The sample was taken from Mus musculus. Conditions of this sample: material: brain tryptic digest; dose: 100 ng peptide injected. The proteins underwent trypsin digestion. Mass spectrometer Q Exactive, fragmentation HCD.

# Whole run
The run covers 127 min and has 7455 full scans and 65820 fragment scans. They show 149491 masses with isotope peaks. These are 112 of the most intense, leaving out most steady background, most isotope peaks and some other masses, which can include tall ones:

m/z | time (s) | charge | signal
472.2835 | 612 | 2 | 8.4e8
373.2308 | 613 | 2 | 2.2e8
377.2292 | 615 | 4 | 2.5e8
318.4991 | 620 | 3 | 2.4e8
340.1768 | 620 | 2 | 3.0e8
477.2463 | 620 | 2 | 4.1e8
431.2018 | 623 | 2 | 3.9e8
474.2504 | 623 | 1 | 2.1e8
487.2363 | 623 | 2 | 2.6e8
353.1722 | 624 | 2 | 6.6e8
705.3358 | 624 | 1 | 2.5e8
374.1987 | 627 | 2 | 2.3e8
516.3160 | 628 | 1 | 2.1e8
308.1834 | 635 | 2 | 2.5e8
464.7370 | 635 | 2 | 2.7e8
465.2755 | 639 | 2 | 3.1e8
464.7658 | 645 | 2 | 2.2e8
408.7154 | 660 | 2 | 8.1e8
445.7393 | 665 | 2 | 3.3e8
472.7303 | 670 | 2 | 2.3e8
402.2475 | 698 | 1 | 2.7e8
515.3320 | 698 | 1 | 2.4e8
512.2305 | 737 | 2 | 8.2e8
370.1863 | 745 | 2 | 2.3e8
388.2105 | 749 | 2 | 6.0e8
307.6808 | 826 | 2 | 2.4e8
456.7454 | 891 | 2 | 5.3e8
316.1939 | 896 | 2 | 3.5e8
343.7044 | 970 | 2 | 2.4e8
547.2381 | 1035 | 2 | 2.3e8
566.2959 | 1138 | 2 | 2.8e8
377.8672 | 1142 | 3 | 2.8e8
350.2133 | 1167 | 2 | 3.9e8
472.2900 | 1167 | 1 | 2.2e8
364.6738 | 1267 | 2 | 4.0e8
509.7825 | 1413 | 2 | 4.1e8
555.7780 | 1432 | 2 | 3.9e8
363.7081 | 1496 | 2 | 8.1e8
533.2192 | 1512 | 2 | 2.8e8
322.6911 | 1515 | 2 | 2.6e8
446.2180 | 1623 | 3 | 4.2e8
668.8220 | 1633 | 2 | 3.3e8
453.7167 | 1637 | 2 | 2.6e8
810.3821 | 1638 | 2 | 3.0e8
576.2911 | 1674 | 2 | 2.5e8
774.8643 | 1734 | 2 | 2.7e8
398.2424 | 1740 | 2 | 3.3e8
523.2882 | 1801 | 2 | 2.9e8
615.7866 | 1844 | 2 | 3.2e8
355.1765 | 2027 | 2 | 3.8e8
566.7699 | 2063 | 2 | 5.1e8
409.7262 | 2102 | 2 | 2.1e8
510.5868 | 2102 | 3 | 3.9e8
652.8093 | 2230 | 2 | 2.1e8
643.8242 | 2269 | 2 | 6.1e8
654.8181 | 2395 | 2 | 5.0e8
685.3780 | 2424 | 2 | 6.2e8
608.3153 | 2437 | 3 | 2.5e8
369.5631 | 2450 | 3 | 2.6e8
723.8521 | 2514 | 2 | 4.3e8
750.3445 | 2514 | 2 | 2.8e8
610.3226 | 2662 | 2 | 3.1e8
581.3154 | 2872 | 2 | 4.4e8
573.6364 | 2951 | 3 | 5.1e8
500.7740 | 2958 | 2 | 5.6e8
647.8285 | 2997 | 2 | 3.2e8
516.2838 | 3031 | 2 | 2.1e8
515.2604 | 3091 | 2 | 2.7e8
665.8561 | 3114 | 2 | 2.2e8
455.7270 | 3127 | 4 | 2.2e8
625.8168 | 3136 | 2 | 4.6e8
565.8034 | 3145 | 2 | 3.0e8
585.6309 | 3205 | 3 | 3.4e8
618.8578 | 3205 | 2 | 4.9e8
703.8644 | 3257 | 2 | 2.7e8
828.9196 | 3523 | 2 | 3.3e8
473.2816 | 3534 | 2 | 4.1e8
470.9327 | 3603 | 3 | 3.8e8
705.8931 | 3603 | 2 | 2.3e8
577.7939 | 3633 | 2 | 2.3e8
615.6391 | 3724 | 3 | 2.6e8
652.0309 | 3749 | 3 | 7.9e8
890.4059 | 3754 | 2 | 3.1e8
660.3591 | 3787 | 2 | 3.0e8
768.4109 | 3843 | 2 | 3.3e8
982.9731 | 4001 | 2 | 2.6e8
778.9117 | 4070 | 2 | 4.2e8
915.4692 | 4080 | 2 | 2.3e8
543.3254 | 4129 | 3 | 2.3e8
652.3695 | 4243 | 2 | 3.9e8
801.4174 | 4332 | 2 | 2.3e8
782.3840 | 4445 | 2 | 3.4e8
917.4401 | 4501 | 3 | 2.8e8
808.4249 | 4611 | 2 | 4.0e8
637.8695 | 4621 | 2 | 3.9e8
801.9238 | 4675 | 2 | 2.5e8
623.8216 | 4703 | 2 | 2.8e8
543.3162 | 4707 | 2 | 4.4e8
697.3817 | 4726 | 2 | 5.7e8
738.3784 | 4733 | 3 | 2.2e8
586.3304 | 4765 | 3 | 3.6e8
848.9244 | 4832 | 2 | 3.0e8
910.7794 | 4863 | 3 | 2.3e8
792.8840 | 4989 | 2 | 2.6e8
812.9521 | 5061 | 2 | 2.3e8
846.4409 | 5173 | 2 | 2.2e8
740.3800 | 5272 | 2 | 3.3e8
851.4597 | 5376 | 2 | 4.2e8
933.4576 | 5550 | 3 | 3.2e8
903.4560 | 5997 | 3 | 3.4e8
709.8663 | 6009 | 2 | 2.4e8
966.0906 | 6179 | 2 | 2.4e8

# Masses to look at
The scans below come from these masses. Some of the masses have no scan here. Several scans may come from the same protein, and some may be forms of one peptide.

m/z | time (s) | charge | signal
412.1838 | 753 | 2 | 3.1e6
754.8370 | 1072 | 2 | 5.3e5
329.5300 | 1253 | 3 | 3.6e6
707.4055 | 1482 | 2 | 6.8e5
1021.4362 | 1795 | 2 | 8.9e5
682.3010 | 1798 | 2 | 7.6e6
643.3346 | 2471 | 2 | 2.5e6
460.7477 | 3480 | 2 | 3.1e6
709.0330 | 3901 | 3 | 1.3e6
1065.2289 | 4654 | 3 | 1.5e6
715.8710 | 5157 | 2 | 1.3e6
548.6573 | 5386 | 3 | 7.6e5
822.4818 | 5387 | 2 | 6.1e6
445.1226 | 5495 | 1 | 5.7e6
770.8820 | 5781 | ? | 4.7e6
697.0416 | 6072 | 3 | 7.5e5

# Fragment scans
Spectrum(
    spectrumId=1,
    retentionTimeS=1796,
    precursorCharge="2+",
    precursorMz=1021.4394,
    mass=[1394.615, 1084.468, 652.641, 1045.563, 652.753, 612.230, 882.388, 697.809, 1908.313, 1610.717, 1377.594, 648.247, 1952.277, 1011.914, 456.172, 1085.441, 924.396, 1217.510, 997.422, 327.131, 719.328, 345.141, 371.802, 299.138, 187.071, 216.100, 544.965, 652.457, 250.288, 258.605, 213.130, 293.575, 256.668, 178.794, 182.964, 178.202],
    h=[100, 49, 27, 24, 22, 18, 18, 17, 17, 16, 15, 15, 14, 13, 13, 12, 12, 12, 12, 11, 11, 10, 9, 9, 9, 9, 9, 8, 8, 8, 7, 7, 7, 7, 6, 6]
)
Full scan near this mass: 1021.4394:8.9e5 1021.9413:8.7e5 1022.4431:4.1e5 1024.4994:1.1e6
Possible sequences:
* EGASSSEPNVSDYNSDNAAK - highly likely, 90%
Protein: Diacylglycerol kinase gamma (Dgkg, Q91WG7)
Peak annotations: [(719.33, "y7+"), (882.39, "y8+"), (997.42, "y9+"), (1084.47, "y10+"), (1394.62, "y13+"), (697.81, "y13++"), (1610.72, "y15+"), (187.07, "b2+"), (345.14, "b4+"), (648.25, "b7+"), (1377.59, "y13-NH3+"), (327.13, "b4-H2O+"), (216.10, "internal-GAS")]

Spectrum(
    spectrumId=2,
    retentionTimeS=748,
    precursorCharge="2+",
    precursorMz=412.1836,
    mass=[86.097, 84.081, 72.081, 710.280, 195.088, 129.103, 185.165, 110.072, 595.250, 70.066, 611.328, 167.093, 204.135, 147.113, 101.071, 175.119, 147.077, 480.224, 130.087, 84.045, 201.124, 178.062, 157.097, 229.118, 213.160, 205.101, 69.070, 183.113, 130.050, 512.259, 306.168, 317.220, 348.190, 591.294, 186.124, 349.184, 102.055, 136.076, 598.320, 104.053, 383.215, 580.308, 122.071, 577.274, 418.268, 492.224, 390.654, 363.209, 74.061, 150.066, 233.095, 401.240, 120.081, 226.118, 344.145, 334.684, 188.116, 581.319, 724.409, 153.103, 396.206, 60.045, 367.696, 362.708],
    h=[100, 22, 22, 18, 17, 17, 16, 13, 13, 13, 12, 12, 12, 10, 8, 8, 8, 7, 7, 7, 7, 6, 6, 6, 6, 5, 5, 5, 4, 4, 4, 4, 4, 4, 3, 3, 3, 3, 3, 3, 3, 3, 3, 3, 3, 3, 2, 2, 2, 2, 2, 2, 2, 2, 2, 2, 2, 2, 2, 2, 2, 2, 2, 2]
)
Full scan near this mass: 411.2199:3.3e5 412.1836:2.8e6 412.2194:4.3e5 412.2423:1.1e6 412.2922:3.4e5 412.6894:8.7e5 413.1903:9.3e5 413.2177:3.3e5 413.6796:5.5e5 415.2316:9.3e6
Possible sequences:
* IDDMSSR - almost certain, 99%
Protein: Heat shock factor-binding protein 1 (Hsbp1, Q9CQZ1)
Peak annotations: [(175.12, "y1+"), (349.18, "y3+"), (480.22, "y4+"), (595.25, "y5+"), (710.28, "y6+"), (229.12, "b2+"), (344.15, "b3+"), (201.12, "a2+"), (60.05, "immonium S"), (86.10, "immonium L/I"), (104.05, "immonium M")]

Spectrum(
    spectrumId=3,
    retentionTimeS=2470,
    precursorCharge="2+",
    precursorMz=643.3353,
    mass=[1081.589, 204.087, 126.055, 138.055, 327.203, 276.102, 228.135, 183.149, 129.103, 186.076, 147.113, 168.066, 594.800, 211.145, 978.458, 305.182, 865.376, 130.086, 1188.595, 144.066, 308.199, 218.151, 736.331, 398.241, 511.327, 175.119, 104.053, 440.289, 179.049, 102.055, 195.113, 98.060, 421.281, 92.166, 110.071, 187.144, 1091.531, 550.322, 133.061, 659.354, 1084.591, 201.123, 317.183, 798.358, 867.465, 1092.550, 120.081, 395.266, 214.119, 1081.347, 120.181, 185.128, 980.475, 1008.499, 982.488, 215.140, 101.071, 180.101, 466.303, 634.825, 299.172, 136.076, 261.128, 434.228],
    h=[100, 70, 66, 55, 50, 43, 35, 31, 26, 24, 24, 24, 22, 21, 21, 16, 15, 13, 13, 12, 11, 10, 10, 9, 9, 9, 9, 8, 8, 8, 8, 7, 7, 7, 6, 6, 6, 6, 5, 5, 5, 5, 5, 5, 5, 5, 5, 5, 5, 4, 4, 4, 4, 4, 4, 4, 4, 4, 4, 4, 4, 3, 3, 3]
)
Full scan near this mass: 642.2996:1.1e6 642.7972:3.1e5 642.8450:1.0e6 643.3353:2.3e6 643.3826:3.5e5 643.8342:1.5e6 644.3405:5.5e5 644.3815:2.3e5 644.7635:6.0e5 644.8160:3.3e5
Possible sequences:
* PPIIEGNMESAK - almost certain, 99%
Protein: Contactin-1 (Cntn1, P12960)
Peak annotations: [(147.11, "y1+"), (218.15, "y2+"), (305.18, "y3+"), (434.23, "y4+"), (736.33, "y7+"), (865.38, "y8+"), (978.46, "y9+"), (1188.60, "y11+"), (594.80, "y11++"), (195.11, "b2+"), (308.20, "b3+"), (421.28, "b4+"), (550.32, "b5+"), (129.10, "y1-H2O+"), (130.09, "y1-NH3+"), (201.12, "y2-NH3+"), (102.06, "immonium E"), (104.05, "immonium M")]

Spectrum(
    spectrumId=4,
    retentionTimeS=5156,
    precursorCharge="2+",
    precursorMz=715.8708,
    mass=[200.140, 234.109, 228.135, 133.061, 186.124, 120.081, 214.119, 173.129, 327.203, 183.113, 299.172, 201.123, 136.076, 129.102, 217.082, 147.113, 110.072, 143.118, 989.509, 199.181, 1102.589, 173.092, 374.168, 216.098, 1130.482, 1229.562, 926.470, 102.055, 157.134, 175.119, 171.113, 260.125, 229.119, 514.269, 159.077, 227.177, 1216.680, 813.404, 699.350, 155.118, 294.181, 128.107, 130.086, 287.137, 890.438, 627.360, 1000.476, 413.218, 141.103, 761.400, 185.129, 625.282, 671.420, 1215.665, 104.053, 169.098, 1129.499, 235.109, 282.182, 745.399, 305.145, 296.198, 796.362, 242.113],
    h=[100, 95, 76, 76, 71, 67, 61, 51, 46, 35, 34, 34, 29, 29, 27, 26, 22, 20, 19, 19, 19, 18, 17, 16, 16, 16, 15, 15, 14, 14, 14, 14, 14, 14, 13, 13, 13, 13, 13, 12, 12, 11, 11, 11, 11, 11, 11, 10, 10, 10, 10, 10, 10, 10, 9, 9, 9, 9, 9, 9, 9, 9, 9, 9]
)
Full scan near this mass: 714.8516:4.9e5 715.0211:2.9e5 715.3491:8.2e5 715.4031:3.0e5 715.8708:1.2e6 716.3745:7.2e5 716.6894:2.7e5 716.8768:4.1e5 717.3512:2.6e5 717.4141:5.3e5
Possible sequences:
* NIANPTAMLLSATN - almost certain, 99%
Protein: Isocitrate dehydrogenase [NAD] subunit, mitochondrial (Idh3b, Q91VA7)
Peak annotations: [(133.06, "y1+"), (234.11, "y2+"), (305.15, "y3+"), (228.14, "b2+"), (299.17, "b3+"), (413.22, "b4+"), (813.40, "b8+"), (926.47, "b9+"), (216.10, "y2-H2O+"), (217.08, "y2-NH3+"), (287.14, "y3-H2O+"), (374.17, "y4-H2O+"), (796.36, "b8-NH3+"), (200.14, "a2+"), (242.11, "internal-SAT-H2O"), (260.13, "internal-SAT"), (514.27, "internal-PTAML"), (104.05, "immonium M")]

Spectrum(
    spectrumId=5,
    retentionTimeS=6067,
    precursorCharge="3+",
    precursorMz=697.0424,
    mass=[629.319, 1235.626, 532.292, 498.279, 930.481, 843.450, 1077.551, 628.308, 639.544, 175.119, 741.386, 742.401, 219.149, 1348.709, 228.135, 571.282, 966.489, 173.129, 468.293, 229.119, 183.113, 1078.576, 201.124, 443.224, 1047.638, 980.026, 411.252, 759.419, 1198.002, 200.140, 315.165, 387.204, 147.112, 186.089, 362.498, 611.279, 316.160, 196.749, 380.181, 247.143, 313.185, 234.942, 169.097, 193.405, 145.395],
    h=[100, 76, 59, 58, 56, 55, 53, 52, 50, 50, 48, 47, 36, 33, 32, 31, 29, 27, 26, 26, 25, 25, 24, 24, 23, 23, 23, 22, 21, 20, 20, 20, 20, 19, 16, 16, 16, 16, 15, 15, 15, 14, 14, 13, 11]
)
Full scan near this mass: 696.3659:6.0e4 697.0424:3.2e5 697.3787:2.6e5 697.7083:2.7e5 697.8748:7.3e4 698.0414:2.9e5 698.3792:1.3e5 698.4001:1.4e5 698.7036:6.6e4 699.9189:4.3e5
Possible sequences:
* [Carbamidomethyl]-LGNTQGIISAFSTIMSVHR - more likely than not, 70%
Protein: ATP synthase peripheral stalk subunit OSCP, mitochondrial (Atp5po, Q9DB20), if the peptide is right
Peak annotations: [(175.12, "y1+"), (411.25, "y3+"), (498.28, "y4+"), (629.32, "y5+"), (315.17, "y5++"), (742.40, "y6+"), (843.45, "y7+"), (930.48, "y8+"), (1077.55, "y9+"), (1235.63, "y11+"), (1348.71, "y12+"), (228.14, "b2+"), (443.22, "b4+"), (571.28, "b5+"), (628.31, "b6+"), (741.39, "b7+"), (611.28, "b6-NH3+"), (200.14, "a2+"), (173.13, "internal-IS-CO"), (183.11, "internal-IS-H2O"), (186.09, "internal-QG"), (201.12, "internal-IS")]

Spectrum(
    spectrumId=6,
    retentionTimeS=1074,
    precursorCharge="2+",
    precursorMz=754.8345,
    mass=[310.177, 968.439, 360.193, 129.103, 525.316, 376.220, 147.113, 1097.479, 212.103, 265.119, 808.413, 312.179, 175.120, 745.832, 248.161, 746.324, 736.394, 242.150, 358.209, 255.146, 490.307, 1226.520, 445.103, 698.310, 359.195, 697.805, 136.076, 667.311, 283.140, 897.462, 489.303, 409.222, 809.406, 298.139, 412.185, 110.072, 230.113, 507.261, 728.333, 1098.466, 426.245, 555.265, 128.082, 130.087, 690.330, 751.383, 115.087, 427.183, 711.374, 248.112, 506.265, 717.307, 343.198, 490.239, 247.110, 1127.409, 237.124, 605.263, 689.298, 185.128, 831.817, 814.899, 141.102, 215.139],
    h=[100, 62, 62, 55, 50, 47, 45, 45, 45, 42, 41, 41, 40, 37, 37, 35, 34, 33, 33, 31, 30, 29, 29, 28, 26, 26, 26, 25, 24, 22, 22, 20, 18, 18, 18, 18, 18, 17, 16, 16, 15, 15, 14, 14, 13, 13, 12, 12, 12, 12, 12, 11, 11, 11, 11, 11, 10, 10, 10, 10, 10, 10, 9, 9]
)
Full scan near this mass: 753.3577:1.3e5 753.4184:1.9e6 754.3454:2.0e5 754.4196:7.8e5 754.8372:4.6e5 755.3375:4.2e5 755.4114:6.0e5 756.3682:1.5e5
Possible sequences:
* GGPAEEC[Carbamidomethyl]GPVNEHR - almost certain, 99%
Protein: Metabotropic glutamate receptor 2 (Grm2, Q14BI2)
Peak annotations: [(175.12, "y1+"), (312.18, "y2+"), (555.27, "y4+"), (751.38, "y6+"), (808.41, "y7+"), (968.44, "y8+"), (1097.48, "y9+"), (1226.52, "y10+"), (697.81, "y12++"), (212.10, "b3+"), (283.14, "b4+"), (412.19, "b5+"), (605.26, "y10-NH3++"), (689.30, "y12-NH3++"), (717.31, "y13-H2O++"), (255.15, "a4+"), (745.83, "parent-H2O++"), (746.32, "parent-NH3++"), (298.14, "internal-PAE"), (427.18, "internal-PAEE"), (110.07, "immonium H"), (698.31, "y12++ iso1")]

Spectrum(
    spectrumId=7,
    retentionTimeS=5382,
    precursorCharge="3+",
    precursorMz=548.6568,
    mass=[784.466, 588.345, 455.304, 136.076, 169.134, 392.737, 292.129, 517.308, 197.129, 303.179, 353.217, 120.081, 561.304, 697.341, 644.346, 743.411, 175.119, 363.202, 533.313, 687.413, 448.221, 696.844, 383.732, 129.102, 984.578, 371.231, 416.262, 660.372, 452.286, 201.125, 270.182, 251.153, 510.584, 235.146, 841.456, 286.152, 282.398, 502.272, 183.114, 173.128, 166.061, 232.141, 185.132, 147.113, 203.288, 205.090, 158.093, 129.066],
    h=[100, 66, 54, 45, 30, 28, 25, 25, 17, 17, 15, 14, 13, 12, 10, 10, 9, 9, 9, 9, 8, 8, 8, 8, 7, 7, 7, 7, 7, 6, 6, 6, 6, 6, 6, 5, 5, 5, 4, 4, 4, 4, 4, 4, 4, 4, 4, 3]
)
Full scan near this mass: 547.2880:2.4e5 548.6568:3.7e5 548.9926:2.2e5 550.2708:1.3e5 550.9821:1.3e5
Possible sequences:
* AGYVGLVTVPVATLAGR - almost certain, 99%
Protein: Ras/Rap GTPase-activating protein SynGAP (Syngap1, F6SEU4)
Peak annotations: [(175.12, "y1+"), (232.14, "y2+"), (303.18, "y3+"), (416.26, "y4+"), (517.31, "y5+"), (588.35, "y6+"), (687.41, "y7+"), (784.47, "y8+"), (392.74, "y8++"), (984.58, "y10+"), (129.07, "b2+"), (292.13, "b3+"), (448.22, "b5+"), (561.30, "b6+"), (660.37, "b7+"), (158.09, "y1-NH3+"), (286.15, "y3-NH3+"), (383.73, "y8-H2O++"), (743.41, "b8-H2O+"), (169.13, "internal-VP-CO"), (173.13, "internal-VT-CO"), (183.11, "internal-VT-H2O"), (197.13, "internal-VP"), (201.13, "internal-VT"), (270.18, "internal-VGL"), (371.23, "internal-GLVT"), (136.08, "immonium Y")]

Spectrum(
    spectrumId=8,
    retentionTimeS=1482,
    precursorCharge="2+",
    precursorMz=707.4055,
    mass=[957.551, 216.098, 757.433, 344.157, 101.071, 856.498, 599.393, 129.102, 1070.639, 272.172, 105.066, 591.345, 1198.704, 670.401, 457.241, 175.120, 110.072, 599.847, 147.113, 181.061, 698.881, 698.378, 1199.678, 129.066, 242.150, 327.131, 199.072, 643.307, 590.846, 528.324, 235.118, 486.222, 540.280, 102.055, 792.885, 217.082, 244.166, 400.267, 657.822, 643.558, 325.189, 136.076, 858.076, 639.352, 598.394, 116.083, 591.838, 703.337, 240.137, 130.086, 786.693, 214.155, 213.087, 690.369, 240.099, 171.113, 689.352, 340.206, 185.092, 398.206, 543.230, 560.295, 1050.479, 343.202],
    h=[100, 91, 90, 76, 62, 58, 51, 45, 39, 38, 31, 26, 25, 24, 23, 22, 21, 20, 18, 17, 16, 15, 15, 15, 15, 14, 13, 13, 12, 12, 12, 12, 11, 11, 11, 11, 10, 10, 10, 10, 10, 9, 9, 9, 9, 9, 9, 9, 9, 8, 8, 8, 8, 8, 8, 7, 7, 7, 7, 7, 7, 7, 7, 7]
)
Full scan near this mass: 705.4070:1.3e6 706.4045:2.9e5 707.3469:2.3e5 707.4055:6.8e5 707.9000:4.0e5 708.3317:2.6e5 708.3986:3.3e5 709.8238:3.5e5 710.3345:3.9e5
Possible sequences:
* SQQLTVSAAQKPR - almost certain, 99%
Protein: Ras/Rap GTPase-activating protein SynGAP (Syngap1, F6SEU4)
Peak annotations: [(175.12, "y1+"), (272.17, "y2+"), (400.27, "y3+"), (528.32, "y4+"), (670.40, "y6+"), (757.43, "y7+"), (856.50, "y8+"), (957.55, "y9+"), (1070.64, "y10+"), (1198.70, "y11+"), (599.85, "y11++"), (216.10, "b2+"), (344.16, "b3+"), (457.24, "b4+"), (590.85, "y11-H2O++"), (199.07, "b2-NH3+"), (327.13, "b3-NH3+"), (540.28, "b5-H2O+"), (639.35, "b6-H2O+"), (698.88, "parent-NH3++"), (214.16, "internal-QL-CO"), (242.15, "internal-QL"), (101.07, "immonium Q")]

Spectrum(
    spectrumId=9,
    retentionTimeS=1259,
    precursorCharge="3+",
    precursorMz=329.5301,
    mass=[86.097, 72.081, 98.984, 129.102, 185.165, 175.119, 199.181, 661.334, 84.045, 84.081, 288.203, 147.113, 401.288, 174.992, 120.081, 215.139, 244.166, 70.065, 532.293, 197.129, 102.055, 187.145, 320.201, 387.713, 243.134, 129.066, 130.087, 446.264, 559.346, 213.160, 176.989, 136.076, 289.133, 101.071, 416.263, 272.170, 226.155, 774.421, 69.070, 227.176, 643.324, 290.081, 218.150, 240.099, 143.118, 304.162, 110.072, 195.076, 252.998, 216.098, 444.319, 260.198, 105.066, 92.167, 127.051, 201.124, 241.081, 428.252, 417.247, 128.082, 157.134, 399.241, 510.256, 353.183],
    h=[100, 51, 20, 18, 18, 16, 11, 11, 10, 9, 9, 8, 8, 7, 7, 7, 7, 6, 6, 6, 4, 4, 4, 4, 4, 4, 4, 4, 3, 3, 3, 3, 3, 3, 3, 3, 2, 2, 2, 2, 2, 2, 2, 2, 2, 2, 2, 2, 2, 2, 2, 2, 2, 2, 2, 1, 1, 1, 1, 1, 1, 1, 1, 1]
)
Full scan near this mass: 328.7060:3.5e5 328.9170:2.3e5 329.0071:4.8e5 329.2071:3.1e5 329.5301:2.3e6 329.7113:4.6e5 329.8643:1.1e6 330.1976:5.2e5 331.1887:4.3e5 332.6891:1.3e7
Possible sequences:
* VIIEC[Carbamidomethyl]KPK - almost certain, 99%
Protein: Contactin-1 (Cntn1, P12960)
Peak annotations: [(147.11, "y1+"), (244.17, "y2+"), (532.29, "y4+"), (661.33, "y5+"), (774.42, "y6+"), (387.71, "y6++"), (213.16, "b2+"), (129.10, "y1-H2O+"), (130.09, "y1-NH3+"), (226.16, "y2-H2O+"), (643.32, "y5-H2O+"), (185.17, "a2+"), (199.18, "internal-II-CO"), (215.14, "internal-IE-CO"), (227.18, "internal-II"), (243.13, "internal-IE"), (289.13, "internal-C[Carbamidomethyl]K"), (290.08, "internal-EC[Carbamidomethyl]"), (70.07, "immonium P"), (72.08, "immonium V"), (84.05, "immonium E-H2O"), (84.08, "immonium K-NH3"), (86.10, "immonium L/I"), (102.06, "immonium E")]

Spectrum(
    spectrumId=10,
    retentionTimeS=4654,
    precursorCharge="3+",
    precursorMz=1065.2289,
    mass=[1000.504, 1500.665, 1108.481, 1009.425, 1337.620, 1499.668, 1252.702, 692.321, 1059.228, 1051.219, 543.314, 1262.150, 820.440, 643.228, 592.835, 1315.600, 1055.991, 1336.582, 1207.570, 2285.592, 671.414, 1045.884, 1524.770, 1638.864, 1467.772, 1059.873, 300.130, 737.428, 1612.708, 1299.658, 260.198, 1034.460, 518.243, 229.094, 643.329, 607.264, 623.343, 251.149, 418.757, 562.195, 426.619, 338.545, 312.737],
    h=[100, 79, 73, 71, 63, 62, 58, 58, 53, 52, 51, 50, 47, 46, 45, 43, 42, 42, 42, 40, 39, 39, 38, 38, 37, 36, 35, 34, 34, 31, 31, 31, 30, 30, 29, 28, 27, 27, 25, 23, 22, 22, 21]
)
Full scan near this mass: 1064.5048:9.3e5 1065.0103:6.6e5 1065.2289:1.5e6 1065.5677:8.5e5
Possible sequences:
* RPTPATLVLTSDQSSPEIDEDRIPNSLLK isolated at M+1 - more likely than not, 75%
* RPTPATLVLTSDQ[Deamidated]SSPEIDEDRIPNSLLK - less likely, 10%
Protein: Protein phosphatase 1 regulatory subunit 1A (Ppp1r1a, Q9ERT9)
Peak annotations (best match): [(260.20, "y2+"), (671.41, "y6+"), (592.84, "y10++"), (1638.86, "y14+"), (737.43, "b7+"), (418.76, "b8++"), (1252.70, "b12+"), (1467.77, "b14+"), (1524.77, "y13-NH3+"), (1059.23, "parent-NH3+++")]

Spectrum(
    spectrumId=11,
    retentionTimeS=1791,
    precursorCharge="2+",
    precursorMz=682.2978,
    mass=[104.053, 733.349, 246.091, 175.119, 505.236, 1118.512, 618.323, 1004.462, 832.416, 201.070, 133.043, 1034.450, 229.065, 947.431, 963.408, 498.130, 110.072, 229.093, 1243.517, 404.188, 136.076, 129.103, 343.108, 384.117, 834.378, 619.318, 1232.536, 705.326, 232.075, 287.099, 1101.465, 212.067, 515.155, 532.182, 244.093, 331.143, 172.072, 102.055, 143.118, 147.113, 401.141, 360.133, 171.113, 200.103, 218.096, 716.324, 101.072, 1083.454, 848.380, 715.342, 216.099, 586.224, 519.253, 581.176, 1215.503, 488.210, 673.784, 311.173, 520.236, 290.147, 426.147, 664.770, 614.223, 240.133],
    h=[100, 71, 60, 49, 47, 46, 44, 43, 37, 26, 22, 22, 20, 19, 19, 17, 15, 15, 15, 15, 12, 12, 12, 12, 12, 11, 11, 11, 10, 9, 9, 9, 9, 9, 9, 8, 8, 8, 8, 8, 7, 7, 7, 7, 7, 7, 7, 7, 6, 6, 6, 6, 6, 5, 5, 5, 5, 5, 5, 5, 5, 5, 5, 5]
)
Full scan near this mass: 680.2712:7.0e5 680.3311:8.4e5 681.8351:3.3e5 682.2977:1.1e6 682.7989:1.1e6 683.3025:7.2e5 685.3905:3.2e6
Possible sequences:
* MNNGDVDLTNDR - almost certain, 99%
Protein: Contactin-1 (Cntn1, P12960)
Peak annotations: [(175.12, "y1+"), (290.15, "y2+"), (404.19, "y3+"), (505.24, "y4+"), (618.32, "y5+"), (733.35, "y6+"), (832.42, "y7+"), (1004.46, "y9+"), (1118.51, "y10+"), (1232.54, "y11+"), (246.09, "b2+"), (360.13, "b3+"), (532.18, "b5+"), (488.21, "y4-NH3+"), (715.34, "y6-H2O+"), (716.32, "y6-NH3+"), (229.07, "b2-NH3+"), (343.11, "b3-NH3+"), (515.16, "b5-NH3+"), (614.22, "b6-NH3+"), (218.10, "a2+"), (673.78, "parent-NH3++"), (172.07, "internal-NG"), (216.10, "internal-TN"), (229.09, "internal-NN"), (287.10, "internal-NGD"), (401.14, "internal-NNGD"), (104.05, "immonium M")]

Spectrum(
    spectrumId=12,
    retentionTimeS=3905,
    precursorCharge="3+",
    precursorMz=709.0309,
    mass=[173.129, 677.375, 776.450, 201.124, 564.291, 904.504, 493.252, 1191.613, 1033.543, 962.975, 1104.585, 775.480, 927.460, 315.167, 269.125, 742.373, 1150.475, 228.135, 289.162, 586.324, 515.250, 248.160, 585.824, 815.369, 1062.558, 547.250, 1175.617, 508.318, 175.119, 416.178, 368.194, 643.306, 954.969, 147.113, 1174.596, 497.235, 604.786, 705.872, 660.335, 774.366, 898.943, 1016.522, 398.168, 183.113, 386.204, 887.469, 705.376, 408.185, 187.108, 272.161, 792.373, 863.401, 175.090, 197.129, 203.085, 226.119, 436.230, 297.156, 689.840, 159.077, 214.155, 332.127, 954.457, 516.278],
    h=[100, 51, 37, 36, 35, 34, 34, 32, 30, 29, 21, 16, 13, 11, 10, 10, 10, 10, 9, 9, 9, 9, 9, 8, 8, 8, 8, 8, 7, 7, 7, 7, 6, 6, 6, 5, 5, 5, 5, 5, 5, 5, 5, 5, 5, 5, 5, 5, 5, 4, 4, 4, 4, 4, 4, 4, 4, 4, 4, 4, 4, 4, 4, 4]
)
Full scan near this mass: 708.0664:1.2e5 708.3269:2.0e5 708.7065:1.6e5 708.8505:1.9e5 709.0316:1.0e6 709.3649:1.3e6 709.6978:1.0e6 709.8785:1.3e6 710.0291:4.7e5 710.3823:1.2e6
Possible sequences:
* SIAGGTDNPHIGDDPGIFITK - almost certain, 99%
Protein: Disks large homolog 2 (Dlg2, Q91XM9)
Peak annotations: [(147.11, "y1+"), (248.16, "y2+"), (508.32, "y4+"), (775.48, "y7+"), (1062.56, "y10+"), (1175.62, "y11+"), (705.38, "y13++"), (898.94, "y17++"), (927.46, "y18++"), (962.98, "y19++"), (201.12, "b2+"), (272.16, "b3+"), (386.20, "b5+"), (954.46, "y19-NH3++"), (183.11, "b2-H2O+"), (368.19, "b5-H2O+"), (173.13, "a2+"), (705.87, "y13++ iso1")]

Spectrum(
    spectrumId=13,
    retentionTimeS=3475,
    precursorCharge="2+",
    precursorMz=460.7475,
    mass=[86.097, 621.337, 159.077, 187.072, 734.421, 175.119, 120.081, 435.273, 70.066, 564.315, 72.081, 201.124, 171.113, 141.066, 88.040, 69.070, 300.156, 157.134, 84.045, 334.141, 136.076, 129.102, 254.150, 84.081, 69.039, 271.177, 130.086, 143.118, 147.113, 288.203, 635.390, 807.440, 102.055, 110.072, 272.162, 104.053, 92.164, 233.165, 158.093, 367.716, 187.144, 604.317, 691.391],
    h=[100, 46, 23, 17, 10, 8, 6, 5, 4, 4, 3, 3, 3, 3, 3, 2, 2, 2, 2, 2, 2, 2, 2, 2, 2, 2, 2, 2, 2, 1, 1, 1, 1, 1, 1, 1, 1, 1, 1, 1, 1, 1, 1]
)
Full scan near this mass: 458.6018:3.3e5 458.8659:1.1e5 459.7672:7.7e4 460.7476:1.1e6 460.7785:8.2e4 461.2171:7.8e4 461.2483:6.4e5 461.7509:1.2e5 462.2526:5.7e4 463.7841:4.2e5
Possible sequences:
* DAIGEFIR - almost certain, 99%
Protein: Ras/Rap GTPase-activating protein SynGAP (Syngap1, F6SEU4)
Peak annotations: [(175.12, "y1+"), (288.20, "y2+"), (435.27, "y3+"), (564.32, "y4+"), (621.34, "y5+"), (734.42, "y6+"), (367.72, "y6++"), (187.07, "b2+"), (300.16, "b3+"), (158.09, "y1-NH3+"), (271.18, "y2-NH3+"), (88.04, "a1+"), (159.08, "a2+"), (272.16, "a3+"), (143.12, "internal-IG-CO"), (171.11, "internal-IG"), (334.14, "internal-GEF"), (84.05, "immonium E-H2O"), (86.10, "immonium L/I"), (102.06, "immonium E"), (120.08, "immonium F")]

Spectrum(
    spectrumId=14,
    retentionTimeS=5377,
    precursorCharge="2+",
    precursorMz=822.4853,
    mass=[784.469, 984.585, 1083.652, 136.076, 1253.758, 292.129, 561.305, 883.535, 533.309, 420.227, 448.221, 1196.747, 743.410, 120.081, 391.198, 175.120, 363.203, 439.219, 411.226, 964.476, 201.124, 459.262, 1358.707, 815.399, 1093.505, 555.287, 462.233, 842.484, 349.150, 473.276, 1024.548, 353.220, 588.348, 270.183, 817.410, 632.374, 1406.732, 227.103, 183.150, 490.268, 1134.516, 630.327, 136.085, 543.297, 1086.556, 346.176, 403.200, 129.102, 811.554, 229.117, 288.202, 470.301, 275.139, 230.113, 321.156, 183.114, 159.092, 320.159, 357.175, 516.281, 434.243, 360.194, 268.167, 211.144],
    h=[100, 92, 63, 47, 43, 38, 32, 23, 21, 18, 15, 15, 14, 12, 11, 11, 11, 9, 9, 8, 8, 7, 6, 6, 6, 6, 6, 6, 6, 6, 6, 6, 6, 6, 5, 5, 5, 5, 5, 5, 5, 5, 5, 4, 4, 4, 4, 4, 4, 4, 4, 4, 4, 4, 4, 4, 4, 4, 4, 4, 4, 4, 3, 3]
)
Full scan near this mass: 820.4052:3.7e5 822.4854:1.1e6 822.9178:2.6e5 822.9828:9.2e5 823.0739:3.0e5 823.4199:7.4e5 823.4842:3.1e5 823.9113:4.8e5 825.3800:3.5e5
The same neutral mass as scan 7, in a different charge state and at about the same time. Recurring here: that scan's b3+, b5+, b6+, y1+, y6+, y8+ and y10+.
Possible sequences:
* AGYVGLVTVPVATLAGR - almost certain, 99%
Protein: Ras/Rap GTPase-activating protein SynGAP (Syngap1, F6SEU4)
Peak annotations: [(175.12, "y1+"), (588.35, "y6+"), (784.47, "y8+"), (883.54, "y9+"), (984.59, "y10+"), (1083.65, "y11+"), (1196.75, "y12+"), (1253.76, "y13+"), (292.13, "b3+"), (391.20, "b4+"), (448.22, "b5+"), (561.31, "b6+"), (543.30, "b6-H2O+"), (743.41, "b8-H2O+"), (842.48, "b9-H2O+"), (363.20, "a4+"), (420.23, "a5+"), (533.31, "a6+"), (183.11, "internal-VT-H2O"), (201.12, "internal-VT"), (268.17, "internal-PVA"), (270.18, "internal-VGL"), (320.16, "internal-GYV"), (136.08, "immonium Y")]

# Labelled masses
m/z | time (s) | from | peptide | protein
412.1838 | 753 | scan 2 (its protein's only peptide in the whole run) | IDDMSSR | Hsbp1 (rests on one peptide)
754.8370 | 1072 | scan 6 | GGPAEEC[Carbamidomethyl]GPVNEHR | Grm2
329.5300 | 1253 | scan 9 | VIIEC[Carbamidomethyl]KPK | Cntn1
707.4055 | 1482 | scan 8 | SQQLTVSAAQKPR | Syngap1
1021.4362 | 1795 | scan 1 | EGASSSEPNVSDYNSDNAAK | Dgkg
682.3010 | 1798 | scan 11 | MNNGDVDLTNDR | Cntn1
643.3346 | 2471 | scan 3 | PPIIEGNMESAK | Cntn1
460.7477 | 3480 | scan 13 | DAIGEFIR | Syngap1
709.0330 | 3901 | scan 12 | SIAGGTDNPHIGDDPGIFITK | Dlg2
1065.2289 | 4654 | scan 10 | RPTPATLVLTSDQSSPEIDEDRIPNSLLK isolated at M+1 (uncertain) | Ppp1r1a
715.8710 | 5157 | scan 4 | NIANPTAMLLSATN | Idh3b
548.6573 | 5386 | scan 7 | AGYVGLVTVPVATLAGR | Syngap1
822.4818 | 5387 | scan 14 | AGYVGLVTVPVATLAGR | Syngap1
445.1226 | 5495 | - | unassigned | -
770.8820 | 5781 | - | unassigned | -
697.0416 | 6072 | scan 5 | [Carbamidomethyl]-LGNTQGIISAFSTIMSVHR (uncertain) | Atp5po, if the peptide is right

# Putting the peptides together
- Scans 3, 9 and 11: 3 peptides of Contactin-1 (Cntn1, P12960). These scans cover residues 79-90, 432-439 and 658-669 of its 1020 residues.
- Scans 7, 8, 13 and 14: 3 peptides of Ras/Rap GTPase-activating protein SynGAP (Syngap1, F6SEU4). These scans cover residues 340-356, 508-515 and 1070-1082 of its 1340 residues.